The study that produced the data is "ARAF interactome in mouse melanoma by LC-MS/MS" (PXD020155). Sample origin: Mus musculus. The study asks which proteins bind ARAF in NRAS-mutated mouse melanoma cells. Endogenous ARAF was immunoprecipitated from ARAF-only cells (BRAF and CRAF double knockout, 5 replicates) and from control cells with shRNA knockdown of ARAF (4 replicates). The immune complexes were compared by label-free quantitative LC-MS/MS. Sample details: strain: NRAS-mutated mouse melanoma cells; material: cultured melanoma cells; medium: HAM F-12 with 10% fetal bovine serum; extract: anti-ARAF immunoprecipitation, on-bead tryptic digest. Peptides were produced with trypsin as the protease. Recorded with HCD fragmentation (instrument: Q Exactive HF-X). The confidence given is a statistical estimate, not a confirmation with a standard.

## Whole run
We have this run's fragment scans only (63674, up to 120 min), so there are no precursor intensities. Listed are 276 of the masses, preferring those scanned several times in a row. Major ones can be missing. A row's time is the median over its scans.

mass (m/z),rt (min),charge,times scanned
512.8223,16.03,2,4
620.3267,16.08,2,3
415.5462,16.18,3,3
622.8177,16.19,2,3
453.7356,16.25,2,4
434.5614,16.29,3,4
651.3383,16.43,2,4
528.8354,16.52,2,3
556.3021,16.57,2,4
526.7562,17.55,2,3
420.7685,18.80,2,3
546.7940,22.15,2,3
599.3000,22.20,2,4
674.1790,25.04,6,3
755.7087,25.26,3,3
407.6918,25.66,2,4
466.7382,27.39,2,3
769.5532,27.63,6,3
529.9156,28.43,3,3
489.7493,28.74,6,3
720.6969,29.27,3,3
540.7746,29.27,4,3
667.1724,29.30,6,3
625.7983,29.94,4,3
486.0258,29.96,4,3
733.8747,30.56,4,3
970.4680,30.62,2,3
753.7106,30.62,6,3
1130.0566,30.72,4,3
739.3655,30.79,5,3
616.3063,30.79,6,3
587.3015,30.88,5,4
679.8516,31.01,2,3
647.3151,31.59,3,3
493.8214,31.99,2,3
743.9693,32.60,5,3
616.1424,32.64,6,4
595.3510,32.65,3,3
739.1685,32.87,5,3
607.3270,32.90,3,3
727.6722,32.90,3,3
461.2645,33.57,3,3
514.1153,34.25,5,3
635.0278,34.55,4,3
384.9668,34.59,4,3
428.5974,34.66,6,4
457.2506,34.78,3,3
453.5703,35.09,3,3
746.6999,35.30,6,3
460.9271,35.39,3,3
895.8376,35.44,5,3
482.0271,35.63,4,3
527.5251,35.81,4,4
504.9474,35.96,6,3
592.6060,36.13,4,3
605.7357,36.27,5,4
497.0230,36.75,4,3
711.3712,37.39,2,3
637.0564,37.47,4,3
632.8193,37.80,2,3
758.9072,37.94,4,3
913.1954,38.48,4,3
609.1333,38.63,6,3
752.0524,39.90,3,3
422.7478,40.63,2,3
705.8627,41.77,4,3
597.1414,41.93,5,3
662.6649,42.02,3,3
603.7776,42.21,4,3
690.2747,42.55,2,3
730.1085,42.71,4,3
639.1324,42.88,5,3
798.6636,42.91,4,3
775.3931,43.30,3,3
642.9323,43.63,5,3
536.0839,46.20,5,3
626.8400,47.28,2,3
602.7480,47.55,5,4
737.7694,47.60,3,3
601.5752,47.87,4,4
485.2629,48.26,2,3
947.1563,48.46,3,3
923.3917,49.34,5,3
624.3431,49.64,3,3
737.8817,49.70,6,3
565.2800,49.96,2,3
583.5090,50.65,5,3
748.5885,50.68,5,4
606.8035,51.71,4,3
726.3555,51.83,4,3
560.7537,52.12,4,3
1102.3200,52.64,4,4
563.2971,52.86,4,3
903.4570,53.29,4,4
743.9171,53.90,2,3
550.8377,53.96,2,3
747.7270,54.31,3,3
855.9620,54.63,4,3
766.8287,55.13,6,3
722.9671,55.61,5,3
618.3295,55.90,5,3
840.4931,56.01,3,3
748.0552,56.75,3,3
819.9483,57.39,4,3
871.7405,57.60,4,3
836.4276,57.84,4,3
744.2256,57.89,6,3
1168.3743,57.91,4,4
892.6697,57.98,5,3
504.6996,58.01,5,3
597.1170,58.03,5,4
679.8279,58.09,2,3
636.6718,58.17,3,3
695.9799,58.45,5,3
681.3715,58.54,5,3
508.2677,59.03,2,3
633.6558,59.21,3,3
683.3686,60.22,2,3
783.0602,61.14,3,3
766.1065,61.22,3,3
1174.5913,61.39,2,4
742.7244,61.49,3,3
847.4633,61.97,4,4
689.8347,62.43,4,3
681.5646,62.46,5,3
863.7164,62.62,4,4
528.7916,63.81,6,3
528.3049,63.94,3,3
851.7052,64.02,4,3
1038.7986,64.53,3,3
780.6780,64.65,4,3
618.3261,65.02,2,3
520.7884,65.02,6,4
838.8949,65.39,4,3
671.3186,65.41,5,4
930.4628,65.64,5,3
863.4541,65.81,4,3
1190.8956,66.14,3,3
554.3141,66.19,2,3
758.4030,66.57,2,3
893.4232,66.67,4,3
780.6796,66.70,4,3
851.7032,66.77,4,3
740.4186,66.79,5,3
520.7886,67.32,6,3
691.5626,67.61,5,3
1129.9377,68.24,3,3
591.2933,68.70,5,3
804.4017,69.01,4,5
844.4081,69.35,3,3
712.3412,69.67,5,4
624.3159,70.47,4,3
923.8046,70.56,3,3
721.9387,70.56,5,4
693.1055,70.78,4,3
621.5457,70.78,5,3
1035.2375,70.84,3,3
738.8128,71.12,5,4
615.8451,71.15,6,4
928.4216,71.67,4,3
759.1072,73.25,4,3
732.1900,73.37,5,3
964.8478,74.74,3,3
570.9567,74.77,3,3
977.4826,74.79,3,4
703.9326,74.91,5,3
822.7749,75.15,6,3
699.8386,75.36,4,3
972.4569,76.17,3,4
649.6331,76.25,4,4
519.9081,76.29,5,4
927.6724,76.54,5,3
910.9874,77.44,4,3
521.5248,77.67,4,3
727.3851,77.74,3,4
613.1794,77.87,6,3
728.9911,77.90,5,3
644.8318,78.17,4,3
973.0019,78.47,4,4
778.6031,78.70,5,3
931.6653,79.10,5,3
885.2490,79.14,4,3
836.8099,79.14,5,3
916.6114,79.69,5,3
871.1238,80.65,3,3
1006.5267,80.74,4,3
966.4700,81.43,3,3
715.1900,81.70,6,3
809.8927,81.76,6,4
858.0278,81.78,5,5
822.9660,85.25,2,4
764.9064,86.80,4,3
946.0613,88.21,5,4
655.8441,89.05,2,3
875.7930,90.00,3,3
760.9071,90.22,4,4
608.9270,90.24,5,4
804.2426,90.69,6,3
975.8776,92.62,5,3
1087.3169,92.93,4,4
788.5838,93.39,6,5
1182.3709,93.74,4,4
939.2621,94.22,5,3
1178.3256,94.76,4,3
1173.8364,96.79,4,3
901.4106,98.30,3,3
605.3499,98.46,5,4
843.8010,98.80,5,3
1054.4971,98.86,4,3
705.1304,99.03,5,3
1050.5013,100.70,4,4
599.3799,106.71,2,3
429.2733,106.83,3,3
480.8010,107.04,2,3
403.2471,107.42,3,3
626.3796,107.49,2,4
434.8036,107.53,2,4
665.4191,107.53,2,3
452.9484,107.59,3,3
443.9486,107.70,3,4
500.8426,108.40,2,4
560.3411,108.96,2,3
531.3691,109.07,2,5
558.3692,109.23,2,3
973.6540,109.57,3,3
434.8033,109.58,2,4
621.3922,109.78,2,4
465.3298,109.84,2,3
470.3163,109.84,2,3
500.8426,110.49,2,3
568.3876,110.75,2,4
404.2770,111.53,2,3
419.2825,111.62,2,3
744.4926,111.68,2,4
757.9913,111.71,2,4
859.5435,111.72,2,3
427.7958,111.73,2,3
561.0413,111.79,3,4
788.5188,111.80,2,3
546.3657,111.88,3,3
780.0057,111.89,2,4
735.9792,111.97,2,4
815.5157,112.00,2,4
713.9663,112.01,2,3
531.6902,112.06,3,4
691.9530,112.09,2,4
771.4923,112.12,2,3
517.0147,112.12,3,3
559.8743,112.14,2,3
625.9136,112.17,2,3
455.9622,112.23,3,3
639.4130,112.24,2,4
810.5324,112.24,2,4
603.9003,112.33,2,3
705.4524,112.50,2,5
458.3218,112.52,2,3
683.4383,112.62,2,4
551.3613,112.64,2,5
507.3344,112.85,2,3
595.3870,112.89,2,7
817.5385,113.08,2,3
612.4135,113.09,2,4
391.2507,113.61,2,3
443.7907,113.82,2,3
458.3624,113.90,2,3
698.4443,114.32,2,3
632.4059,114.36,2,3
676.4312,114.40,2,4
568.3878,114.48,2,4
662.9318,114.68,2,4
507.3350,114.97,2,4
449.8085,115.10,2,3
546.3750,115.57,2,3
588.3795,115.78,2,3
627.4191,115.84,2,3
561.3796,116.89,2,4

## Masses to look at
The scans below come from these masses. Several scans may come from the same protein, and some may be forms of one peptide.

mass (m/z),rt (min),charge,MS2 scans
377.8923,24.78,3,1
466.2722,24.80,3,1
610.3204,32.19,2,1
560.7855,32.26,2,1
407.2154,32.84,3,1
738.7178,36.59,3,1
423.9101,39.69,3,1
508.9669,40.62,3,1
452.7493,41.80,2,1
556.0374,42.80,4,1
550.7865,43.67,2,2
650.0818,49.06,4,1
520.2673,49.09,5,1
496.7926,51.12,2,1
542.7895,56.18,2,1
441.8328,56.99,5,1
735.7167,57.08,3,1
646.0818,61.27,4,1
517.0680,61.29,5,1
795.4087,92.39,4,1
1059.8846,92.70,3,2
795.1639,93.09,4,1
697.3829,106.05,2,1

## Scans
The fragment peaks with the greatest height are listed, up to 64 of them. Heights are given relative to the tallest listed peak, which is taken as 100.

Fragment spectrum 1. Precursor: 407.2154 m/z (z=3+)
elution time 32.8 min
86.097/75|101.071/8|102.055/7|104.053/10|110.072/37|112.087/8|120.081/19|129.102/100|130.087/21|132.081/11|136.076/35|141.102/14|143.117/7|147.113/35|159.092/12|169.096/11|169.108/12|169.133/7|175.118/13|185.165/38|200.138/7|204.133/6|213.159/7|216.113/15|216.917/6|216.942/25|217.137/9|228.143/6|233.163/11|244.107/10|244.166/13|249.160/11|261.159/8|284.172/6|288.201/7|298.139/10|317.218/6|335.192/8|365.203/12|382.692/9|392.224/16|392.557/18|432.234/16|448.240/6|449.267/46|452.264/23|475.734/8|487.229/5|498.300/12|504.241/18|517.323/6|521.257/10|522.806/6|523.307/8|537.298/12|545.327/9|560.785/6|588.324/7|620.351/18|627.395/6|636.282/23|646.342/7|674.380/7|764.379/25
Leading candidate: VLGWKDGESTK
P(correct): 0.99
Protein: E3 ubiquitin-protein ligase MYCBP2 (Mycbp2, Q7TPH6)
Fragment matches: 86.10 = L/I immonium | 102.06 = E immonium | 129.10 = y_1-H2O+ | 130.09 = y_1-NH3+ | 147.11 = y_1+ | 159.09 = y_3-H2O++ | 185.17 = a_2+ | 213.16 = b_2+ | 335.19 = y_3+ | 382.69 = y_7++ | 475.73 = y_8++ | 487.23 = GWKD internal | 504.24 = y_9++ | 521.26 = y_5+ | 560.79 = y_10++ | 636.28 = y_6+ | 764.38 = y_7+

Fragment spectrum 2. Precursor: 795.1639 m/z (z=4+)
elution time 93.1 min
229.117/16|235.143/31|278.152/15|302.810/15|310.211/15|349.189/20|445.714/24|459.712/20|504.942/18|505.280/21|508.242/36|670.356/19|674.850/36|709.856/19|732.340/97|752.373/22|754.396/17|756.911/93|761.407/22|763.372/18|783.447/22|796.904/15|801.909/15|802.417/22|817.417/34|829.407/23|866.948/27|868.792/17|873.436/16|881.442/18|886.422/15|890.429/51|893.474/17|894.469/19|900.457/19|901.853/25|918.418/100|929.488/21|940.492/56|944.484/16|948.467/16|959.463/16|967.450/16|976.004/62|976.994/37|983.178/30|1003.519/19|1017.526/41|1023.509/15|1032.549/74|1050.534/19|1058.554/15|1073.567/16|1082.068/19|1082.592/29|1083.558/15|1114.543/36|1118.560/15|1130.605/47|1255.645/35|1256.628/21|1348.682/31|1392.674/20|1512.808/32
Leading candidate: GERNFQWPVLAFVIQHHDLEGLEIAMK
P(correct): 0.99
Protein: E3 ubiquitin-protein ligase MYCBP2 (Mycbp2, Q7TPH6)
Fragment matches: 229.12 = DL internal | 278.15 = y_2+ | 310.21 = PVL internal | 349.19 = y_3+ | 459.71 = b_7++ | 508.24 = b_8++ | 732.34 = b_6+ | 752.37 = y_13-NH3++ | 817.42 = y_14++ | 866.95 = y_15++ | 873.44 = y_8-NH3+ | 890.43 = a_7+ | 893.47 = b_15++ | 918.42 = b_7+ | 940.49 = y_16++ | 976.00 = y_17++ | 1032.55 = y_18++ | 1073.57 = y_19-NH3++ | 1082.07 = y_19++ | 1114.54 = b_9+ | 1118.56 = y_10+ | 1130.61 = y_20++ | 1255.65 = y_11+ | 1392.67 = y_12+

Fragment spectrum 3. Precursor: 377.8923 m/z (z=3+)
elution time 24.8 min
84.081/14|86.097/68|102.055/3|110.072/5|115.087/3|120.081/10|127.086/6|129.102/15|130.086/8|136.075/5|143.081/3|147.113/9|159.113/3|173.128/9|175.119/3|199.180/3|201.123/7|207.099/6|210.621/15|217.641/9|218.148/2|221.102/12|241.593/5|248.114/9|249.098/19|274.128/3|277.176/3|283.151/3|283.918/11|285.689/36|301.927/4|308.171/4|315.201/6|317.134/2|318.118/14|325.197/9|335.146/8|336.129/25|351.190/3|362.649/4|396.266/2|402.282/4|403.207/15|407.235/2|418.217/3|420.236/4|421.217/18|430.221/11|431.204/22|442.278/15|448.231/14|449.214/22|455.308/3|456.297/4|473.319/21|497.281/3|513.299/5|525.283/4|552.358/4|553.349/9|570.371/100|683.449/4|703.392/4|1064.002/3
Leading candidate: (pyro)-QHSILPARVK
P(correct): 0.99
Protein: E3 ubiquitin-protein ligase MYCBP2 (Mycbp2, Q7TPH6)
Fragment matches: 84.08 = K-NH3 immonium | 86.10 = L/I immonium | 110.07 = H immonium | 129.10 = y_1-H2O+ | 130.09 = y_1-NH3+ | 147.11 = y_1+ | 173.13 = SI-CO internal | 201.12 = SI internal | 221.10 = a_2+ | 249.10 = b_2+ | 277.18 = y_5-NH3++ | 285.69 = y_5++ | 318.12 = b_3-H2O+ | 325.20 = PAR internal | 336.13 = b_3+ | 402.28 = y_3+ | 421.22 = a_4+ | 431.20 = b_4-H2O+ | 449.21 = b_4+ | 455.31 = y_4-H2O+ | 456.30 = y_4-NH3+ | 473.32 = y_4+ | 553.35 = y_5-NH3+ | 570.37 = y_5+ | 683.45 = y_6+

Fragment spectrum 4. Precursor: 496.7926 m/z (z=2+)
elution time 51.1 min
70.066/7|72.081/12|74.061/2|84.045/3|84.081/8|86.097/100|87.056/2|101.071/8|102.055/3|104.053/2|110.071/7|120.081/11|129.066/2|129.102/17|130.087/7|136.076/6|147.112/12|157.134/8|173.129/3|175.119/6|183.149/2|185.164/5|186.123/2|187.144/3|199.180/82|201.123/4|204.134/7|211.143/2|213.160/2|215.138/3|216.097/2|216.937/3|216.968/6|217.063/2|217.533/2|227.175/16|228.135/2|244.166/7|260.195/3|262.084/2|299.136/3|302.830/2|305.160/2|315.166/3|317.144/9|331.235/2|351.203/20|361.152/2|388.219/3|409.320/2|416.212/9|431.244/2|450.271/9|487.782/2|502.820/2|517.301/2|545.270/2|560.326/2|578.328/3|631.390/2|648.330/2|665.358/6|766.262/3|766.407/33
Leading candidate: LITSQVFGK
P(correct): 0.99
Protein: E3 ubiquitin-protein ligase MYCBP2 (Mycbp2, Q7TPH6)
Fragment matches: 72.08 = V immonium | 74.06 = T immonium | 84.05 = Q-NH3 immonium | 84.08 = K-NH3 immonium | 86.10 = L/I immonium | 101.07 = Q immonium | 120.08 = F immonium | 129.10 = y_1-H2O+ | 130.09 = y_1-NH3+ | 147.11 = y_1+ | 186.12 = y_2-H2O+ | 187.14 = IT-CO internal | 199.18 = a_2+ | 204.13 = y_2+ | 215.14 = IT internal | 216.10 = SQ internal | 227.18 = b_2+ | 228.14 = QV internal | 299.14 = TSQ-H2O internal | 315.17 = SQV internal | 317.14 = TSQ internal | 351.20 = y_3+ | 416.21 = TSQV internal | 431.24 = y_8-H2O++ | 450.27 = y_4+ | 487.78 = prec-H2O++ | 578.33 = y_5+ | 648.33 = y_6-NH3+ | 665.36 = y_6+ | 766.41 = y_7+

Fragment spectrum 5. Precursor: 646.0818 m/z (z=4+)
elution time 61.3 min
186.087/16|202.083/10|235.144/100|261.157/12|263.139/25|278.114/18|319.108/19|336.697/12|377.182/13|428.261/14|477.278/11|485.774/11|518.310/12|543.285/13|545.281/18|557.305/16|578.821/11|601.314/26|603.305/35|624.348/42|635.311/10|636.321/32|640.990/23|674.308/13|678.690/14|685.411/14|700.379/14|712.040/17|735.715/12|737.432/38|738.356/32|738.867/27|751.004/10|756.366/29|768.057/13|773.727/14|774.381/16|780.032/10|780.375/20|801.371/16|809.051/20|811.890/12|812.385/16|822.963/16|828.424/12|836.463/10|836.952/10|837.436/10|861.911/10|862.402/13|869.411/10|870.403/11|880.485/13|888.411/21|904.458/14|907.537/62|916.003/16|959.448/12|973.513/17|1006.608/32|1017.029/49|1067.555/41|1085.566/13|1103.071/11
Leading candidate: VYNATSDADLKEHMVGIIFSRSK
P(correct): 0.99
Protein: E3 ubiquitin-protein ligase MYCBP2 (Mycbp2, Q7TPH6)
Fragment matches: 186.09 = NA internal | 235.14 = a_2+ | 263.14 = b_2+ | 278.11 = YN internal | 377.18 = b_3+ | 477.28 = y_4+ | 624.35 = y_5+ | 712.04 = y_19+++ | 735.72 = y_20+++ | 737.43 = y_6+ | 773.73 = y_21+++ | 822.96 = y_14++ | 880.49 = y_15++ | 907.54 = y_8+ | 916.00 = y_16++ | 973.51 = y_17++ | 1006.61 = y_9+ | 1017.03 = y_18++ | 1067.56 = y_19++ | 1103.07 = y_20++

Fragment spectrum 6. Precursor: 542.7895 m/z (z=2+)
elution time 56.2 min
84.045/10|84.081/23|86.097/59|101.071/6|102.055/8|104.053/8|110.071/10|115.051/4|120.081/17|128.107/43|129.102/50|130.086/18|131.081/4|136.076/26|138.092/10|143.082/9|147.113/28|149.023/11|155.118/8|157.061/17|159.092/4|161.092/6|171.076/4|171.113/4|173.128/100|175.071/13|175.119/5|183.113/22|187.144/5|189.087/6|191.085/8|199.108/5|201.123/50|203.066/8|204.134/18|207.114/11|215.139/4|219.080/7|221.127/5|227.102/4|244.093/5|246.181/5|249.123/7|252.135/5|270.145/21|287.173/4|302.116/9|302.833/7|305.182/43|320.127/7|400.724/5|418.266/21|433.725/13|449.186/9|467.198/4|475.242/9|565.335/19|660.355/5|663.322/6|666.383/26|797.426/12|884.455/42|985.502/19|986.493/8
Leading candidate: VTSMTFLTGK
P(correct): 0.99
Protein: E3 ubiquitin-protein ligase MYCBP2 (Mycbp2, Q7TPH6)
Fragment matches: 84.08 = K-NH3 immonium | 86.10 = L/I immonium | 104.05 = M immonium | 120.08 = F immonium | 129.10 = y_1-H2O+ | 130.09 = y_1-NH3+ | 147.11 = y_1+ | 161.09 = TS-CO internal | 171.08 = TS-H2O internal | 173.13 = a_2+ | 183.11 = b_2-H2O+ | 187.14 = LT-CO internal | 189.09 = TS internal | 191.09 = SM-CO internal | 201.12 = b_2+ | 204.13 = y_2+ | 215.14 = LT internal | 219.08 = SM internal | 221.13 = TF-CO internal | 249.12 = TF internal | 270.15 = b_3-H2O+ | 287.17 = y_3-H2O+ | 302.12 = TSM-H2O internal | 305.18 = y_3+ | 320.13 = TSM internal | 418.27 = y_4+ | 433.73 = y_8-H2O++ | 467.20 = SMTF internal | 565.34 = y_5+ | 666.38 = y_6+ | 797.43 = y_7+ | 884.46 = y_8+ | 985.50 = y_9+

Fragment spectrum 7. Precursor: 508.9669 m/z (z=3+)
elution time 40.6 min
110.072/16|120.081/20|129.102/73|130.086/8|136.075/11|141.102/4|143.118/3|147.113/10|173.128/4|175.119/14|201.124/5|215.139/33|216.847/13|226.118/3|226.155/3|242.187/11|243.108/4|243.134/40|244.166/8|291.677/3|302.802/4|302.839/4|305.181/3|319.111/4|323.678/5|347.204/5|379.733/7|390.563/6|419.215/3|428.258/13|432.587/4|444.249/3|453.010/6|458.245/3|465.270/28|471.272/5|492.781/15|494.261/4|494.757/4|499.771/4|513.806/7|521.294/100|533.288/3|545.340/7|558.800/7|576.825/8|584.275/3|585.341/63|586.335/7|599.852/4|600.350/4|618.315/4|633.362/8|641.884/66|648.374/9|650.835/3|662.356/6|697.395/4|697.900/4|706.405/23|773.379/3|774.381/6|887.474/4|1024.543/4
Leading candidate: IELKGPENTLRVR
P(correct): 0.99
Protein: E3 ubiquitin-protein ligase MYCBP2 (Mycbp2, Q7TPH6)
Fragment matches: 175.12 = y_1+ | 215.14 = a_2+ | 242.19 = LK internal | 243.13 = b_2+ | 379.73 = y_6++ | 390.56 = y_10+++ | 428.26 = y_11+++ | 471.27 = y_12+++ | 492.78 = y_8++ | 521.29 = y_9++ | 576.83 = y_10-NH3++ | 585.34 = y_10++ | 641.88 = y_11++ | 697.40 = y_12-H2O++ | 697.90 = y_12-H2O++ M+1 | 706.41 = y_12++

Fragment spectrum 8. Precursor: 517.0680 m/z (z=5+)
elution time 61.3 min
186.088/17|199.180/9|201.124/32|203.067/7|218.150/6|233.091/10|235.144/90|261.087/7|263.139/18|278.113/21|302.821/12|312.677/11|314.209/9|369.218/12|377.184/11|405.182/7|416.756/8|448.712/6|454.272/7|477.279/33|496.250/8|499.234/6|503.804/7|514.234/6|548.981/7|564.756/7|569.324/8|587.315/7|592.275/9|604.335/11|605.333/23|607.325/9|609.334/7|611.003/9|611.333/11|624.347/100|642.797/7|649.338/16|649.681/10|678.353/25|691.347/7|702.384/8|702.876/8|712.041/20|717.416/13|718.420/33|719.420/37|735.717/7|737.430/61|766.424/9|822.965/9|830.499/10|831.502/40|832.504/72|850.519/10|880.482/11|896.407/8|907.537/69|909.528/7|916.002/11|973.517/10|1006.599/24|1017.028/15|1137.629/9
The same neutral mass as scan 5, in a different charge state and at about the same time. The peaks in common include scan 5's y_9+, y_14++, y_15++, y_16++, y_17++, y_18++, y_19+++ and y_20+++.
Leading candidate: VYNATSDADLKEHMVGIIFSRSK
P(correct): 0.99
Protein: E3 ubiquitin-protein ligase MYCBP2 (Mycbp2, Q7TPH6)
Fragment matches: 186.09 = NA internal | 203.07 = SD internal | 235.14 = a_2+ | 263.14 = b_2+ | 278.11 = YN internal | 312.68 = y_5++ | 369.22 = y_6++ | 377.18 = b_3+ | 416.76 = y_7-H2O++ | 454.27 = y_8++ | 477.28 = y_4+ | 503.80 = y_9++ | 548.98 = y_14+++ | 569.32 = y_10++ | 587.32 = y_15+++ | 607.33 = y_5-NH3+ | 611.00 = y_16+++ | 611.33 = y_16+++ M+1 | 624.35 = y_5+ | 649.34 = y_17+++ | 678.35 = y_18+++ | 702.38 = y_12++ | 712.04 = y_19+++ | 719.42 = y_6-H2O+ | 735.72 = y_20+++ | 737.43 = y_6+ | 766.42 = y_13++ | 822.97 = y_14++ | 832.50 = y_7-H2O+ | 850.52 = y_7+ | 880.48 = y_15++ | 907.54 = y_8+ | 916.00 = y_16++ | 973.52 = y_17++ | 1006.60 = y_9+ | 1017.03 = y_18++ | 1137.63 = y_10+

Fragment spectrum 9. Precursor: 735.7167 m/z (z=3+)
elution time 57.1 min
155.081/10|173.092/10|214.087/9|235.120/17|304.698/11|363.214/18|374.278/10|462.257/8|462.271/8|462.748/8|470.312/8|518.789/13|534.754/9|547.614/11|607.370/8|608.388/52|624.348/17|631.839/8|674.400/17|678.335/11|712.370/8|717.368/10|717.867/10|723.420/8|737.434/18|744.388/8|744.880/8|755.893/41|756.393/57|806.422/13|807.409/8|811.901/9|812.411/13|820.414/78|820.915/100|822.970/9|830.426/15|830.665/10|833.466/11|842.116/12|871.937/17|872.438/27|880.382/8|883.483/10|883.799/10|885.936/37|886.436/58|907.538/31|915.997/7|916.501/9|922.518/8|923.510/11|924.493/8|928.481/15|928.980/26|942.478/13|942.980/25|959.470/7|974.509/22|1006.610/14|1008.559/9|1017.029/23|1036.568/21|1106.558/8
Relative to scan 5, the neutral mass is about 376.17 Da lighter. Recurring here: scan 5's y_5+, y_6+, y_8+, y_9+, y_14++, y_16++ and y_18++.
Leading candidate: ATSDADLKEHMVGIIFSRSK
P(correct): 0.90
Protein: E3 ubiquitin-protein ligase MYCBP2 (Mycbp2, Q7TPH6)
Fragment matches: 155.08 = b_2-H2O+ | 173.09 = b_2+ | 534.75 = b_10++ | 624.35 = y_5+ | 737.43 = y_6+ | 822.97 = y_14++ | 907.54 = y_8+ | 916.00 = y_16++ | 916.50 = y_16++ M+1 | 1006.61 = y_9+ | 1017.03 = y_18++

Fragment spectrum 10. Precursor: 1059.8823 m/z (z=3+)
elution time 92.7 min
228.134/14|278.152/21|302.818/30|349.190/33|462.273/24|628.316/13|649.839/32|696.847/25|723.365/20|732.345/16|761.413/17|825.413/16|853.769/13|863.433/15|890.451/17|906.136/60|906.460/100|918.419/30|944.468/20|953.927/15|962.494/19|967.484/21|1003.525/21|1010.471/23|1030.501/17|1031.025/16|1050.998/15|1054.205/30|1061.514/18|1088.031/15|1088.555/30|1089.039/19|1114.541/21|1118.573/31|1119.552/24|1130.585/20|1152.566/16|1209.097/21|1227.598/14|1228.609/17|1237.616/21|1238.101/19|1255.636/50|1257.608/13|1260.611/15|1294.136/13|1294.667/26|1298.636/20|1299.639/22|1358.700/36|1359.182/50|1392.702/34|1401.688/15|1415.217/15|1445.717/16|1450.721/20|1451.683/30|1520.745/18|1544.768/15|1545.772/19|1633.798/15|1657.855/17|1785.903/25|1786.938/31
The same neutral mass as scan 2, at another charge and at about the same time. Recurring here: scan 2's b_6+, b_7+, b_9+, y_2+, y_3+, y_10+, y_11+ and y_12+.
Leading candidate: GERNFQWPVLAFVIQHHDLEGLEIAMK
P(correct): 0.99
Protein: E3 ubiquitin-protein ligase MYCBP2 (Mycbp2, Q7TPH6)
Fragment matches: 278.15 = y_2+ | 349.19 = y_3+ | 462.27 = y_4+ | 628.32 = y_11++ | 649.84 = b_11++ | 696.85 = y_12++ | 723.37 = b_12++ | 732.35 = b_6+ | 761.41 = y_7+ | 890.45 = y_8+ | 918.42 = b_7+ | 967.48 = y_17-NH3++ | 1054.21 = prec-NH3+++ | 1088.03 = b_18++ | 1114.54 = b_9+ | 1118.57 = y_10+ | 1209.10 = b_20++ | 1228.61 = b_21-H2O++ | 1237.62 = b_21++ | 1255.64 = y_11+ | 1358.70 = b_23++ | 1392.70 = y_12+ | 1415.22 = b_24++ | 1445.72 = b_12+ | 1450.72 = b_25++ | 1520.75 = y_13+ | 1657.86 = b_14+

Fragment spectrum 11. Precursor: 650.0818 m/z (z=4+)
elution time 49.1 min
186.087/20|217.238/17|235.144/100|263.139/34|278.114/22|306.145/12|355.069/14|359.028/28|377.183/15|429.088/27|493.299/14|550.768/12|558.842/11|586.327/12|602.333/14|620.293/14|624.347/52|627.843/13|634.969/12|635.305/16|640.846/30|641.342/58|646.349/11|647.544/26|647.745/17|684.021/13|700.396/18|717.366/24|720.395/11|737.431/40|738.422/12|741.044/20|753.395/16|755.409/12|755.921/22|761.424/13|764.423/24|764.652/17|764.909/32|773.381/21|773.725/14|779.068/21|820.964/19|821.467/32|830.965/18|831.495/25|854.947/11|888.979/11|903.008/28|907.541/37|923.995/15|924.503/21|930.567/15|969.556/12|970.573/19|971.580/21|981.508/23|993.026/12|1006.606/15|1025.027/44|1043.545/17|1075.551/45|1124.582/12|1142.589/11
Compared with scan 8, the neutral mass is about 15.99 Da heavier. Shared peaks include scan 8's b_2+, b_3+, y_5+, y_6+, y_8+ and y_9+. Moved by the same mass, divided by the ion's charge: that scan's y_14++ to 830.97, y_16++ to 924.00, y_17++ to 981.51, y_18++ to 1025.03, y_19+++ to 717.37.
Leading candidate: VYNATSDADLKEHM(ox)VGIIFSRSK
P(correct): 0.99
Protein: E3 ubiquitin-protein ligase MYCBP2 (Mycbp2, Q7TPH6)
Fragment matches: 235.14 = a_2+ | 263.14 = b_2+ | 377.18 = b_3+ | 624.35 = y_5+ | 717.37 = y_19+++ | 737.43 = y_6+ | 741.04 = y_20+++ | 779.07 = y_21+++ | 830.97 = y_14++ | 907.54 = y_8+ | 924.00 = y_16++ | 924.50 = y_16++ M+1 | 981.51 = y_17++ | 993.03 = y_18-CH4SO++ | 1006.61 = y_9+ | 1025.03 = y_18++ | 1043.55 = y_19-CH4SO++ | 1075.55 = y_19++

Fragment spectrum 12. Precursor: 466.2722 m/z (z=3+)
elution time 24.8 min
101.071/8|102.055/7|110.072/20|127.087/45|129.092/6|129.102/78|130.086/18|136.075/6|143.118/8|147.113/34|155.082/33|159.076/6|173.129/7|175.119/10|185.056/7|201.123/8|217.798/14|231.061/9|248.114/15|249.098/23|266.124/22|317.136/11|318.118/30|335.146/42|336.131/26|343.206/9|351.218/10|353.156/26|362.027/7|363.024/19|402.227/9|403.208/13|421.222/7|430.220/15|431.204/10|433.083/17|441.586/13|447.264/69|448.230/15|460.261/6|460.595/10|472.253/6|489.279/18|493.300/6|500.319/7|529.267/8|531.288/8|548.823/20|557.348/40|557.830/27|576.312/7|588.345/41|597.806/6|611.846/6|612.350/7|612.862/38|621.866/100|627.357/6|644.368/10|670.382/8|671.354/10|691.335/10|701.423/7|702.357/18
Leading candidate: GPENTLRVRQVK
P(correct): 0.95
Protein: E3 ubiquitin-protein ligase MYCBP2 (Mycbp2, Q7TPH6)
Fragment matches: 101.07 = Q immonium | 102.06 = E immonium | 127.09 = a_2+ | 129.10 = y_1-H2O+ | 130.09 = y_1-NH3+ | 147.11 = y_1+ | 155.08 = b_2+ | 447.26 = y_11+++ | 460.26 = prec-H2O+++ | 460.60 = prec-NH3+++ | 500.32 = y_8++ | 548.82 = y_9-NH3++ | 557.35 = y_9++ | 576.31 = b_10++ | 612.86 = y_10-H2O++ | 621.87 = y_10++ | 670.38 = y_11++

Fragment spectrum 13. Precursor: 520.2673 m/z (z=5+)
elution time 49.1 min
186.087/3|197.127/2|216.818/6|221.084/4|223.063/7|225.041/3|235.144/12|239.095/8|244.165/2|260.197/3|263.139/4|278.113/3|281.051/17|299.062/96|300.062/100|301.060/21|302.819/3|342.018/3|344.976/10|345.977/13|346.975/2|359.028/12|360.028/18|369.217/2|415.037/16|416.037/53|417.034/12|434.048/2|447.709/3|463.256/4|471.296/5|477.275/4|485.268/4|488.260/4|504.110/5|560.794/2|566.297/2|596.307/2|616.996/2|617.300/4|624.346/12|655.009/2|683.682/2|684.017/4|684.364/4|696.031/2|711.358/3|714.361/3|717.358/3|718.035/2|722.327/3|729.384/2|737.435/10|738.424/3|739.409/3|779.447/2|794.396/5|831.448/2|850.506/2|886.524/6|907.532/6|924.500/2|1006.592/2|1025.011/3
The same neutral mass as scan 11, at another charge and at about the same time. The peaks in common include that scan's b_2+, y_5+, y_6+, y_8+, y_9+, y_18++ and y_19+++.
Leading candidate: VYNATSDADLKEHM(ox)VGIIFSRSK
P(correct): 0.90
Protein: E3 ubiquitin-protein ligase MYCBP2 (Mycbp2, Q7TPH6)
Fragment matches: 235.14 = a_2+ | 263.14 = b_2+ | 369.22 = y_6++ | 477.28 = y_4+ | 624.35 = y_5+ | 683.68 = y_18+++ | 684.02 = y_18+++ M+1 | 717.36 = y_19+++ | 737.44 = y_6+ | 850.51 = y_7+ | 907.53 = y_8+ | 1006.59 = y_9+ | 1025.01 = y_18++
Probably mixed in: KQEVPEEKYLTLEGFHK (4+, m/z 519.53): 485.27 = b_4+ | 488.26 = y_4+ | 617.30 = y_5+ | 711.36 = b_6+

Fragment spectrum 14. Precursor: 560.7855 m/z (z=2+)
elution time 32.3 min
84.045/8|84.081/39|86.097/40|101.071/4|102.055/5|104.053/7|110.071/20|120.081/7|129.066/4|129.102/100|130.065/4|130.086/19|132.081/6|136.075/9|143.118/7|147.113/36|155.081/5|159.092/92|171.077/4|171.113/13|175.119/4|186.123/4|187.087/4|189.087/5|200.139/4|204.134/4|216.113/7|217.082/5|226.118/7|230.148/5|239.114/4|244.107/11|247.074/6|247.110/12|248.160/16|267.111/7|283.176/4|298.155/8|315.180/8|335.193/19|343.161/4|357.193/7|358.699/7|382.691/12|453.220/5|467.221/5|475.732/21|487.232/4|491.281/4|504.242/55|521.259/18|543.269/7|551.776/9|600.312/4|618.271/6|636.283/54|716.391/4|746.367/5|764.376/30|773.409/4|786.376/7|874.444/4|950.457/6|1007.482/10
Compared with scan 1, the neutral mass is about 99.07 Da lighter. Shared peaks include scan 1's y_1+, y_3+, y_5+, y_6+, y_7+, y_7++, y_8++ and y_9++.
Leading candidate: LGWKDGESTK
P(correct): 0.99
Protein: E3 ubiquitin-protein ligase MYCBP2 (Mycbp2, Q7TPH6)
Fragment matches: 84.05 = E-H2O immonium | 84.08 = K-NH3 immonium | 86.10 = L/I immonium | 102.06 = E immonium | 129.10 = y_1-H2O+ | 130.09 = y_1-NH3+ | 143.12 = a_2+ | 147.11 = y_1+ | 159.09 = W immonium | 171.08 = ST-H2O internal | 171.11 = b_2+ | 189.09 = ST internal | 216.11 = GW-CO internal | 217.08 = ES internal | 230.15 = y_2-H2O+ | 244.11 = GW internal | 248.16 = y_2+ | 315.18 = WK internal | 335.19 = y_3+ | 357.19 = b_3+ | 382.69 = y_7++ | 467.22 = y_8-NH3++ | 475.73 = y_8++ | 487.23 = GWKD internal | 504.24 = y_9++ | 521.26 = y_5+ | 551.78 = prec-H2O++ | 600.31 = b_5+ | 618.27 = y_6-H2O+ | 636.28 = y_6+ | 746.37 = y_7-H2O+ | 764.38 = y_7+ | 786.38 = b_7+ | 950.46 = y_8+ | 1007.48 = y_9+

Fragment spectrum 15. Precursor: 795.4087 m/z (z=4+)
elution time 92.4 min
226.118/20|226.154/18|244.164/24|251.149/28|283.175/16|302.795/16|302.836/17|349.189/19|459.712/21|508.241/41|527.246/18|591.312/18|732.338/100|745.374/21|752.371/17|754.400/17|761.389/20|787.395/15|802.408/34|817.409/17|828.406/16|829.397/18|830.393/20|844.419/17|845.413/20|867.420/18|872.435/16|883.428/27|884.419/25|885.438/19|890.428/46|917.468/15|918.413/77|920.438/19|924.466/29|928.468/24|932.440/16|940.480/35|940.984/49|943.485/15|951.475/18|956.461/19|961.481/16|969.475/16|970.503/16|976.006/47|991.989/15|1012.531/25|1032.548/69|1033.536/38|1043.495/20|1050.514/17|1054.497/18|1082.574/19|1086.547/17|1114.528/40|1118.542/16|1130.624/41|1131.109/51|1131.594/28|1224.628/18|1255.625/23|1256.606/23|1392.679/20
Leading candidate: GERNFQWPVLAFVIQHHDLEGLEIAMK selected as M+1
P(correct): 0.70
Protein: E3 ubiquitin-protein ligase MYCBP2 (Mycbp2, Q7TPH6), if the peptide is right
Fragment matches: 349.19 = y_3+ | 459.71 = b_7++ | 508.24 = b_8++ | 591.31 = y_5+ | 732.34 = b_6+ | 752.37 = y_13-NH3++ | 817.41 = y_14++ | 872.44 = y_8-H2O+ | 918.41 = b_7+ | 940.48 = y_16++ | 940.98 = y_16++ M+1 | 976.01 = y_17++ | 1032.55 = y_18++ | 1086.55 = a_9+ | 1114.53 = b_9+ | 1130.62 = y_20++ | 1255.63 = y_11+ | 1392.68 = y_12+

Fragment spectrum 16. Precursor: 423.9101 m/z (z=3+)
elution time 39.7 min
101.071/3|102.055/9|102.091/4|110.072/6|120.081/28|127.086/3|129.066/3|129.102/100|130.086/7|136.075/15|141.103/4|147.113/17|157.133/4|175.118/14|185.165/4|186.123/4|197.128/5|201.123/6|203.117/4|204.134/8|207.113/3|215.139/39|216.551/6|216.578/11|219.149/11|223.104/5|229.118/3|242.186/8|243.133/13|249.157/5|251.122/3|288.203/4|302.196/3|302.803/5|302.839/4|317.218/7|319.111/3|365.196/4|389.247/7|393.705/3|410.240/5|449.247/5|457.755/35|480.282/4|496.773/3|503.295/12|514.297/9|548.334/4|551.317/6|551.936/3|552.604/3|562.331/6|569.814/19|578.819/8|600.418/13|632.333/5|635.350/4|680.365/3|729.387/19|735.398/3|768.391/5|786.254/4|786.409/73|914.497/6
Relative to scan 7, this peptide measures about 255.17 Da lighter. The peaks in common include that scan's b_2+ and y_1+. Moved by the same mass, divided by the ion's charge: scan 7's y_8++ to 365.20 (y_6++ here), y_9++ to 393.71 (y_7++ here), y_10++ to 457.76 (y_8++ here), y_11++ to 514.30 (y_9++ here), y_12++ to 578.82 (y_10++ here).
Leading candidate: IELKGPENTLR
P(correct): 0.99
Protein: E3 ubiquitin-protein ligase MYCBP2 (Mycbp2, Q7TPH6)
Fragment matches: 102.06 = E immonium | 175.12 = y_1+ | 186.12 = y_3-H2O++ | 215.14 = a_2+ | 242.19 = LK internal | 243.13 = b_2+ | 288.20 = y_2+ | 365.20 = y_6++ | 389.25 = y_3+ | 393.71 = y_7++ | 449.25 = y_8-NH3++ | 457.76 = y_8++ | 503.30 = y_4+ | 514.30 = y_9++ | 569.81 = y_10-H2O++ | 578.82 = y_10++ | 632.33 = y_5+ | 729.39 = y_6+ | 768.39 = y_7-H2O+ | 786.41 = y_7+ | 914.50 = y_8+

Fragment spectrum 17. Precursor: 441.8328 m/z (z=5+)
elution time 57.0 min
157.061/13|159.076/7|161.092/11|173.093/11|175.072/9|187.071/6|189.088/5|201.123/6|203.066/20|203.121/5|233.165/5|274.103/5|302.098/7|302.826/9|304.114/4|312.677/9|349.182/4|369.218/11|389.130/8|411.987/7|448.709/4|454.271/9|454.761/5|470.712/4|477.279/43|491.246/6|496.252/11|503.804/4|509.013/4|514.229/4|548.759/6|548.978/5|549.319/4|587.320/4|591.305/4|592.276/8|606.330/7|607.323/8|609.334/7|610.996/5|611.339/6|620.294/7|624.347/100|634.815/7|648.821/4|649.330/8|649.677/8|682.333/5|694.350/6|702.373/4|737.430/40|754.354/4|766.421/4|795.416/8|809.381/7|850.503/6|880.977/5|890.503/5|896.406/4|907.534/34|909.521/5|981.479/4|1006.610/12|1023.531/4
The same neutral mass as scan 9, at another charge and at about the same time. Shared peaks include scan 9's b_2+, y_5+, y_6+, y_8+ and y_9+.
Leading candidate: ATSDADLKEHMVGIIFSRSK
P(correct): 0.99
Protein: E3 ubiquitin-protein ligase MYCBP2 (Mycbp2, Q7TPH6)
Fragment matches: 159.08 = DA-CO internal | 161.09 = TS-CO internal | 173.09 = b_2+ | 175.07 = SD-CO internal | 187.07 = DA internal | 189.09 = TS internal | 203.07 = SD internal | 274.10 = SDA internal | 302.10 = DAD internal | 304.11 = TSD internal | 312.68 = y_5++ | 369.22 = y_6++ | 389.13 = SDAD internal | 454.27 = y_8++ | 477.28 = y_4+ | 503.80 = y_9++ | 548.98 = y_14+++ | 587.32 = y_15+++ | 606.33 = y_5-H2O+ | 607.32 = y_5-NH3+ | 611.00 = y_16+++ | 624.35 = y_5+ | 702.37 = y_12++ | 737.43 = y_6+ | 766.42 = y_13++ | 850.50 = y_7+ | 890.50 = y_8-NH3+ | 907.53 = y_8+ | 1006.61 = y_9+

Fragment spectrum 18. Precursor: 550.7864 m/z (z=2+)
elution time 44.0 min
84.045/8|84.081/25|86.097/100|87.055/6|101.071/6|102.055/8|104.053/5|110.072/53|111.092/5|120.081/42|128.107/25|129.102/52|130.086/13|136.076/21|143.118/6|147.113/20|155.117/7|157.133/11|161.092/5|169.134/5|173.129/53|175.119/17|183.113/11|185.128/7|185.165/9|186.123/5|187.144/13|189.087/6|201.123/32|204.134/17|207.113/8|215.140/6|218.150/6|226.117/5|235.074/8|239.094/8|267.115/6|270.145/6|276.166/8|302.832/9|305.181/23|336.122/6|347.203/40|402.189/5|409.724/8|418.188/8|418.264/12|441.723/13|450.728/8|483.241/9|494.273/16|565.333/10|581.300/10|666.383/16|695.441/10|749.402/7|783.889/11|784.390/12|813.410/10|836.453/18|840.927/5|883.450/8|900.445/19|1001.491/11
Compared with scan 6, this peptide measures about 15.99 Da heavier. Recurring here: that scan's b_2+, y_1+, y_2+, y_3+, y_4+, y_5+ and y_6+. Moved by the same mass: that scan's y_7+ to 813.41, y_8+ to 900.45, y_9+ to 1001.49.
Leading candidate: VTSM(ox)TFLTGK
P(correct): 0.99
Protein: E3 ubiquitin-protein ligase MYCBP2 (Mycbp2, Q7TPH6)
Fragment matches: 84.08 = K-NH3 immonium | 86.10 = L/I immonium | 104.05 = M immonium | 120.08 = F immonium | 129.10 = y_1-H2O+ | 130.09 = y_1-NH3+ | 147.11 = y_1+ | 161.09 = TS-CO internal | 173.13 = a_2+ | 183.11 = b_2-H2O+ | 186.12 = y_2-H2O+ | 187.14 = LT-CO internal | 189.09 = TS internal | 201.12 = b_2+ | 204.13 = y_2+ | 215.14 = LT internal | 235.07 = SM(ox) internal | 270.15 = b_3-H2O+ | 305.18 = y_3+ | 336.12 = TSM(ox) internal | 418.26 = y_4+ | 441.72 = y_8-H2O++ | 450.73 = y_8++ | 565.33 = y_5+ | 666.38 = y_6+ | 813.41 = y_7+ | 836.45 = y_8-CH4SO+ | 900.45 = y_8+ | 1001.49 = y_9+

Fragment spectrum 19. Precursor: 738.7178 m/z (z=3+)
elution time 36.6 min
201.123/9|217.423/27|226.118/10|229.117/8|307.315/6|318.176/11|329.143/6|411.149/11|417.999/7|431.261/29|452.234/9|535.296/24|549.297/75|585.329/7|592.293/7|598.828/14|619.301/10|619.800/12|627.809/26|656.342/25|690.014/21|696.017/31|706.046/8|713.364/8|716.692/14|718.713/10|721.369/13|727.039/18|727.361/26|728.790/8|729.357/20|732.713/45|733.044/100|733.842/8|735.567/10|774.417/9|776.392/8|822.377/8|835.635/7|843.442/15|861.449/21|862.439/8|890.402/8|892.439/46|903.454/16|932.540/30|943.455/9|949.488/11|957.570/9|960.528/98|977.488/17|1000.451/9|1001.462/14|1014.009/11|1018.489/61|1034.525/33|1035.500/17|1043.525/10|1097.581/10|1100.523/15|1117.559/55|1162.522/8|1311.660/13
Leading candidate: GINARYVSVHVDNSRDLGNK
P(correct): 0.99
Protein: E3 ubiquitin-protein ligase MYCBP2 (Mycbp2, Q7TPH6)
Fragment matches: 201.12 = DL-CO internal | 229.12 = DL internal | 318.18 = y_3+ | 329.14 = VDN internal | 431.26 = y_4+ | 452.23 = y_8++ | 549.30 = b_10++ | 598.83 = b_11++ | 619.30 = y_11-NH3++ | 619.80 = y_11-NH3++ M+1 | 627.81 = y_11++ | 656.34 = b_12++ | 713.36 = b_13++ | 732.71 = prec-H2O+++ | 733.04 = prec-NH3+++ | 774.42 = b_7+ | 843.44 = b_8-H2O+ | 861.45 = b_8+ | 892.44 = b_16++ | 903.45 = y_8+ | 960.53 = b_9+ | 977.49 = b_18++ | 1001.46 = y_9-NH3+ | 1014.01 = y_18-NH3++ | 1018.49 = y_9+ | 1034.53 = b_19++ | 1097.58 = b_10+ | 1100.52 = y_10-NH3+ | 1117.56 = y_10+ | 1311.66 = b_12+

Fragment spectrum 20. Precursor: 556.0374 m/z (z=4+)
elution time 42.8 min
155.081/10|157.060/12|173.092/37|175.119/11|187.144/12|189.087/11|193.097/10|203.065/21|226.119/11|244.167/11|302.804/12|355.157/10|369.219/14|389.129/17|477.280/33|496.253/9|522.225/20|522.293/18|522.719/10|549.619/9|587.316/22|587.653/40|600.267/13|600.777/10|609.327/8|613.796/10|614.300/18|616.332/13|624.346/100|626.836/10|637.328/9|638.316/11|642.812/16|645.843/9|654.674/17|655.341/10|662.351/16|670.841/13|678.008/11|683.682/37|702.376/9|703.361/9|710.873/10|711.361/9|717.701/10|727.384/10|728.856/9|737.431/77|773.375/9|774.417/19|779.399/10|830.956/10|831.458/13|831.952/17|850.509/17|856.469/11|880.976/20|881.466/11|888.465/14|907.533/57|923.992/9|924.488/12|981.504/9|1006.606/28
Compared with scan 9, this peptide measures about 15.99 Da heavier. Recurring here: scan 9's b_2+, y_5+, y_6+, y_8+ and y_9+. Moved by the same mass, divided by the ion's charge: that scan's y_14++ to 830.96, y_16++ to 923.99.
Leading candidate: ATSDADLKEHM(ox)VGIIFSRSK
P(correct): 0.99
Protein: E3 ubiquitin-protein ligase MYCBP2 (Mycbp2, Q7TPH6)
Fragment matches: 155.08 = b_2-H2O+ | 173.09 = b_2+ | 189.09 = TS internal | 203.07 = SD internal | 369.22 = y_6++ | 389.13 = SDAD internal | 477.28 = y_4+ | 616.33 = y_16+++ | 624.35 = y_5+ | 637.33 = y_11-NH3++ | 645.84 = y_11++ | 654.67 = y_17+++ | 683.68 = y_18+++ | 737.43 = y_6+ | 774.42 = y_13++ | 830.96 = y_14++ | 831.46 = y_14++ M+1 | 831.95 = y_14++ M+2 | 850.51 = y_7+ | 856.47 = y_15-CH4SO++ | 888.47 = y_15++ | 907.53 = y_8+ | 923.99 = y_16++ | 924.49 = y_16++ M+1 | 981.50 = y_17++ | 1006.61 = y_9+

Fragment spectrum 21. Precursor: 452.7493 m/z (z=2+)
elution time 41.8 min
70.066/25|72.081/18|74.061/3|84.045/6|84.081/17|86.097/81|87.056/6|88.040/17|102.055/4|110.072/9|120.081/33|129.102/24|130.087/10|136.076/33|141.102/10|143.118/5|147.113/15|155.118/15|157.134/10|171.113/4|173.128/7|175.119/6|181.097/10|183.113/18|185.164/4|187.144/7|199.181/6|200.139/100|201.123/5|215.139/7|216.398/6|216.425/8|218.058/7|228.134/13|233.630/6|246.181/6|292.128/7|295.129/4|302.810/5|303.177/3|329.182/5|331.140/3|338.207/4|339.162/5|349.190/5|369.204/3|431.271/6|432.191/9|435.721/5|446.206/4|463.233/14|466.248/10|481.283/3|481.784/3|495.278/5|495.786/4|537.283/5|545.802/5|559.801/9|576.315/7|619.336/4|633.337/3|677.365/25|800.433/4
Leading candidate: NITINCVK
P(correct): 0.99
Protein: E3 ubiquitin-protein ligase MYCBP2 (Mycbp2, Q7TPH6)
Fragment matches: 72.08 = V immonium | 74.06 = T immonium | 84.08 = K-NH3 immonium | 86.10 = L/I immonium | 87.06 = a_1+ | 129.10 = y_1-H2O+ | 130.09 = y_1-NH3+ | 147.11 = y_1+ | 187.14 = IT-CO internal | 200.14 = a_2+ | 215.14 = IT internal | 218.06 = NC internal | 228.13 = b_2+ | 246.18 = y_2+ | 329.18 = b_3+ | 331.14 = INC internal | 349.19 = y_3+ | 432.19 = TINC internal | 446.21 = y_4-NH3+ | 463.23 = y_4+ | 576.32 = y_5+ | 677.37 = y_6+

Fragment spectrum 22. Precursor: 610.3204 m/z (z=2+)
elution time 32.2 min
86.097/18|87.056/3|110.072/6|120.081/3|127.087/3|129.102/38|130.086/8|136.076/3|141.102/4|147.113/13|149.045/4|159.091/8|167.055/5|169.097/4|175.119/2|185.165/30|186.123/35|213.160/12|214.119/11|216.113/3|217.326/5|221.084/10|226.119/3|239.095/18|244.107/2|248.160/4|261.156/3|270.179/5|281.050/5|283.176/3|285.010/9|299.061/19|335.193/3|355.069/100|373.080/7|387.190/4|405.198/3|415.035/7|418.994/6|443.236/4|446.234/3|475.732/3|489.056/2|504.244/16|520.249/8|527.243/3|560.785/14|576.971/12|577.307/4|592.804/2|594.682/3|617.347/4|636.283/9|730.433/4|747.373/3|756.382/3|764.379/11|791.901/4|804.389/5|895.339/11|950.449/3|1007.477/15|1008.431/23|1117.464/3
Same neutral mass as scan 1, at another charge. The peaks in common include that scan's b_2+, y_1+, y_3+, y_6+, y_7+, y_8++, y_9++ and y_10++.
Leading candidate: VLGWKDGESTK
P(correct): 0.99
Protein: E3 ubiquitin-protein ligase MYCBP2 (Mycbp2, Q7TPH6)
Fragment matches: 86.10 = L/I immonium | 129.10 = y_1-H2O+ | 130.09 = y_1-NH3+ | 147.11 = y_1+ | 159.09 = W immonium | 185.17 = a_2+ | 213.16 = b_2+ | 248.16 = y_2+ | 270.18 = b_3+ | 335.19 = y_3+ | 475.73 = y_8++ | 504.24 = y_9++ | 560.79 = y_10++ | 636.28 = y_6+ | 764.38 = y_7+ | 950.45 = y_8+ | 1007.48 = y_9+

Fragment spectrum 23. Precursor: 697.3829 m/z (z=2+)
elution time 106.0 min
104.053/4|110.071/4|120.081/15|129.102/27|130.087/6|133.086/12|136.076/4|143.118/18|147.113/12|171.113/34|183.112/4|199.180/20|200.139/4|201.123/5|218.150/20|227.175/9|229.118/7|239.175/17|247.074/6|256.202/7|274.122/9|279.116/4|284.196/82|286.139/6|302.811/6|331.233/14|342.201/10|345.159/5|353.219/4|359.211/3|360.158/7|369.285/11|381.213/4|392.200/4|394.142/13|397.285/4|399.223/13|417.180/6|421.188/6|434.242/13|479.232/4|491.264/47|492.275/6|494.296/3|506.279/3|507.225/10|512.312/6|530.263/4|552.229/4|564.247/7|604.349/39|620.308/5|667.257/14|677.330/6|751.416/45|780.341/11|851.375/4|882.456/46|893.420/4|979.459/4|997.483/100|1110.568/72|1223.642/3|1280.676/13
Leading candidate: LGILDMFLGCIAK
P(correct): 0.99
Protein: E3 ubiquitin-protein ligase MYCBP2 (Mycbp2, Q7TPH6)
Fragment matches: 104.05 = M immonium | 120.08 = F immonium | 129.10 = y_1-H2O+ | 130.09 = y_1-NH3+ | 143.12 = a_2+ | 147.11 = y_1+ | 171.11 = b_2+ | 199.18 = IL-CO internal | 200.14 = y_2-H2O+ | 201.12 = y_2-NH3+ | 218.15 = y_2+ | 227.18 = IL internal | 229.12 = LD internal | 247.07 = DM internal | 256.20 = a_3+ | 274.12 = LGC internal | 279.12 = MF internal | 284.20 = b_3+ | 331.23 = y_3+ | 342.20 = ILD internal | 345.16 = GCIA internal | 360.16 = LDM internal | 392.20 = MFL internal | 394.14 = DMF internal | 399.22 = GILD internal | 421.19 = FLGC internal | 434.24 = y_4+ | 491.26 = y_5+ | 494.30 = b_5-H2O+ | 507.23 = LDMF internal | 512.31 = b_5+ | 604.35 = y_6+ | 751.42 = y_7+ | 882.46 = y_8+ | 997.48 = y_9+ | 1110.57 = y_10+ | 1223.64 = y_11+ | 1280.68 = y_12+

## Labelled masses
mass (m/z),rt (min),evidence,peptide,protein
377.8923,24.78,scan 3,(pyro)-QHSILPARVK,Mycbp2
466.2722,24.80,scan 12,GPENTLRVRQVK,Mycbp2
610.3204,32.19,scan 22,VLGWKDGESTK,Mycbp2
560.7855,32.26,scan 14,LGWKDGESTK,Mycbp2
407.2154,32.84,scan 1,VLGWKDGESTK,Mycbp2
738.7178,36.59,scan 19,GINARYVSVHVDNSRDLGNK,Mycbp2
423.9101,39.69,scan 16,IELKGPENTLR,Mycbp2
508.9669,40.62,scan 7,IELKGPENTLRVR,Mycbp2
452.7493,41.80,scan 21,NITINCVK,Mycbp2
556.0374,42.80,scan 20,ATSDADLKEHM(ox)VGIIFSRSK,Mycbp2
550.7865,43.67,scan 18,VTSM(ox)TFLTGK,Mycbp2
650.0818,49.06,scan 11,VYNATSDADLKEHM(ox)VGIIFSRSK,Mycbp2
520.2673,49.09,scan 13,VYNATSDADLKEHM(ox)VGIIFSRSK,Mycbp2
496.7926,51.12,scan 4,LITSQVFGK,Mycbp2
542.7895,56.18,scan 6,VTSMTFLTGK,Mycbp2
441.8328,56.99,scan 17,ATSDADLKEHMVGIIFSRSK,Mycbp2
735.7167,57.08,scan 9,ATSDADLKEHMVGIIFSRSK,Mycbp2
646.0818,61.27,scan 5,VYNATSDADLKEHMVGIIFSRSK,Mycbp2
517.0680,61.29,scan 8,VYNATSDADLKEHMVGIIFSRSK,Mycbp2
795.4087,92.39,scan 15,GERNFQWPVLAFVIQHHDLEGLEIAMK selected as M+1 (uncertain),"Mycbp2, if the peptide is right"
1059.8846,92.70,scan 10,GERNFQWPVLAFVIQHHDLEGLEIAMK,Mycbp2
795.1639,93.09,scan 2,GERNFQWPVLAFVIQHHDLEGLEIAMK,Mycbp2
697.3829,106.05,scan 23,LGILDMFLGCIAK,Mycbp2

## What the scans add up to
- Scans 1, 2, 3, 4, 5, 6, 7, 8, 9, 10, 11, 12, 13, 14, 16, 17, 18, 19, 20, 21, 22 and 23: 14 peptides of E3 ubiquitin-protein ligase MYCBP2 (Mycbp2, Q7TPH6). These scans cover residues 3559-3568, 3606-3632, 3852-3889, 3924-3950, 3975-3983, 4010-4032 and 4174-4186 of its 4749 residues. Scan 15 may belong here too.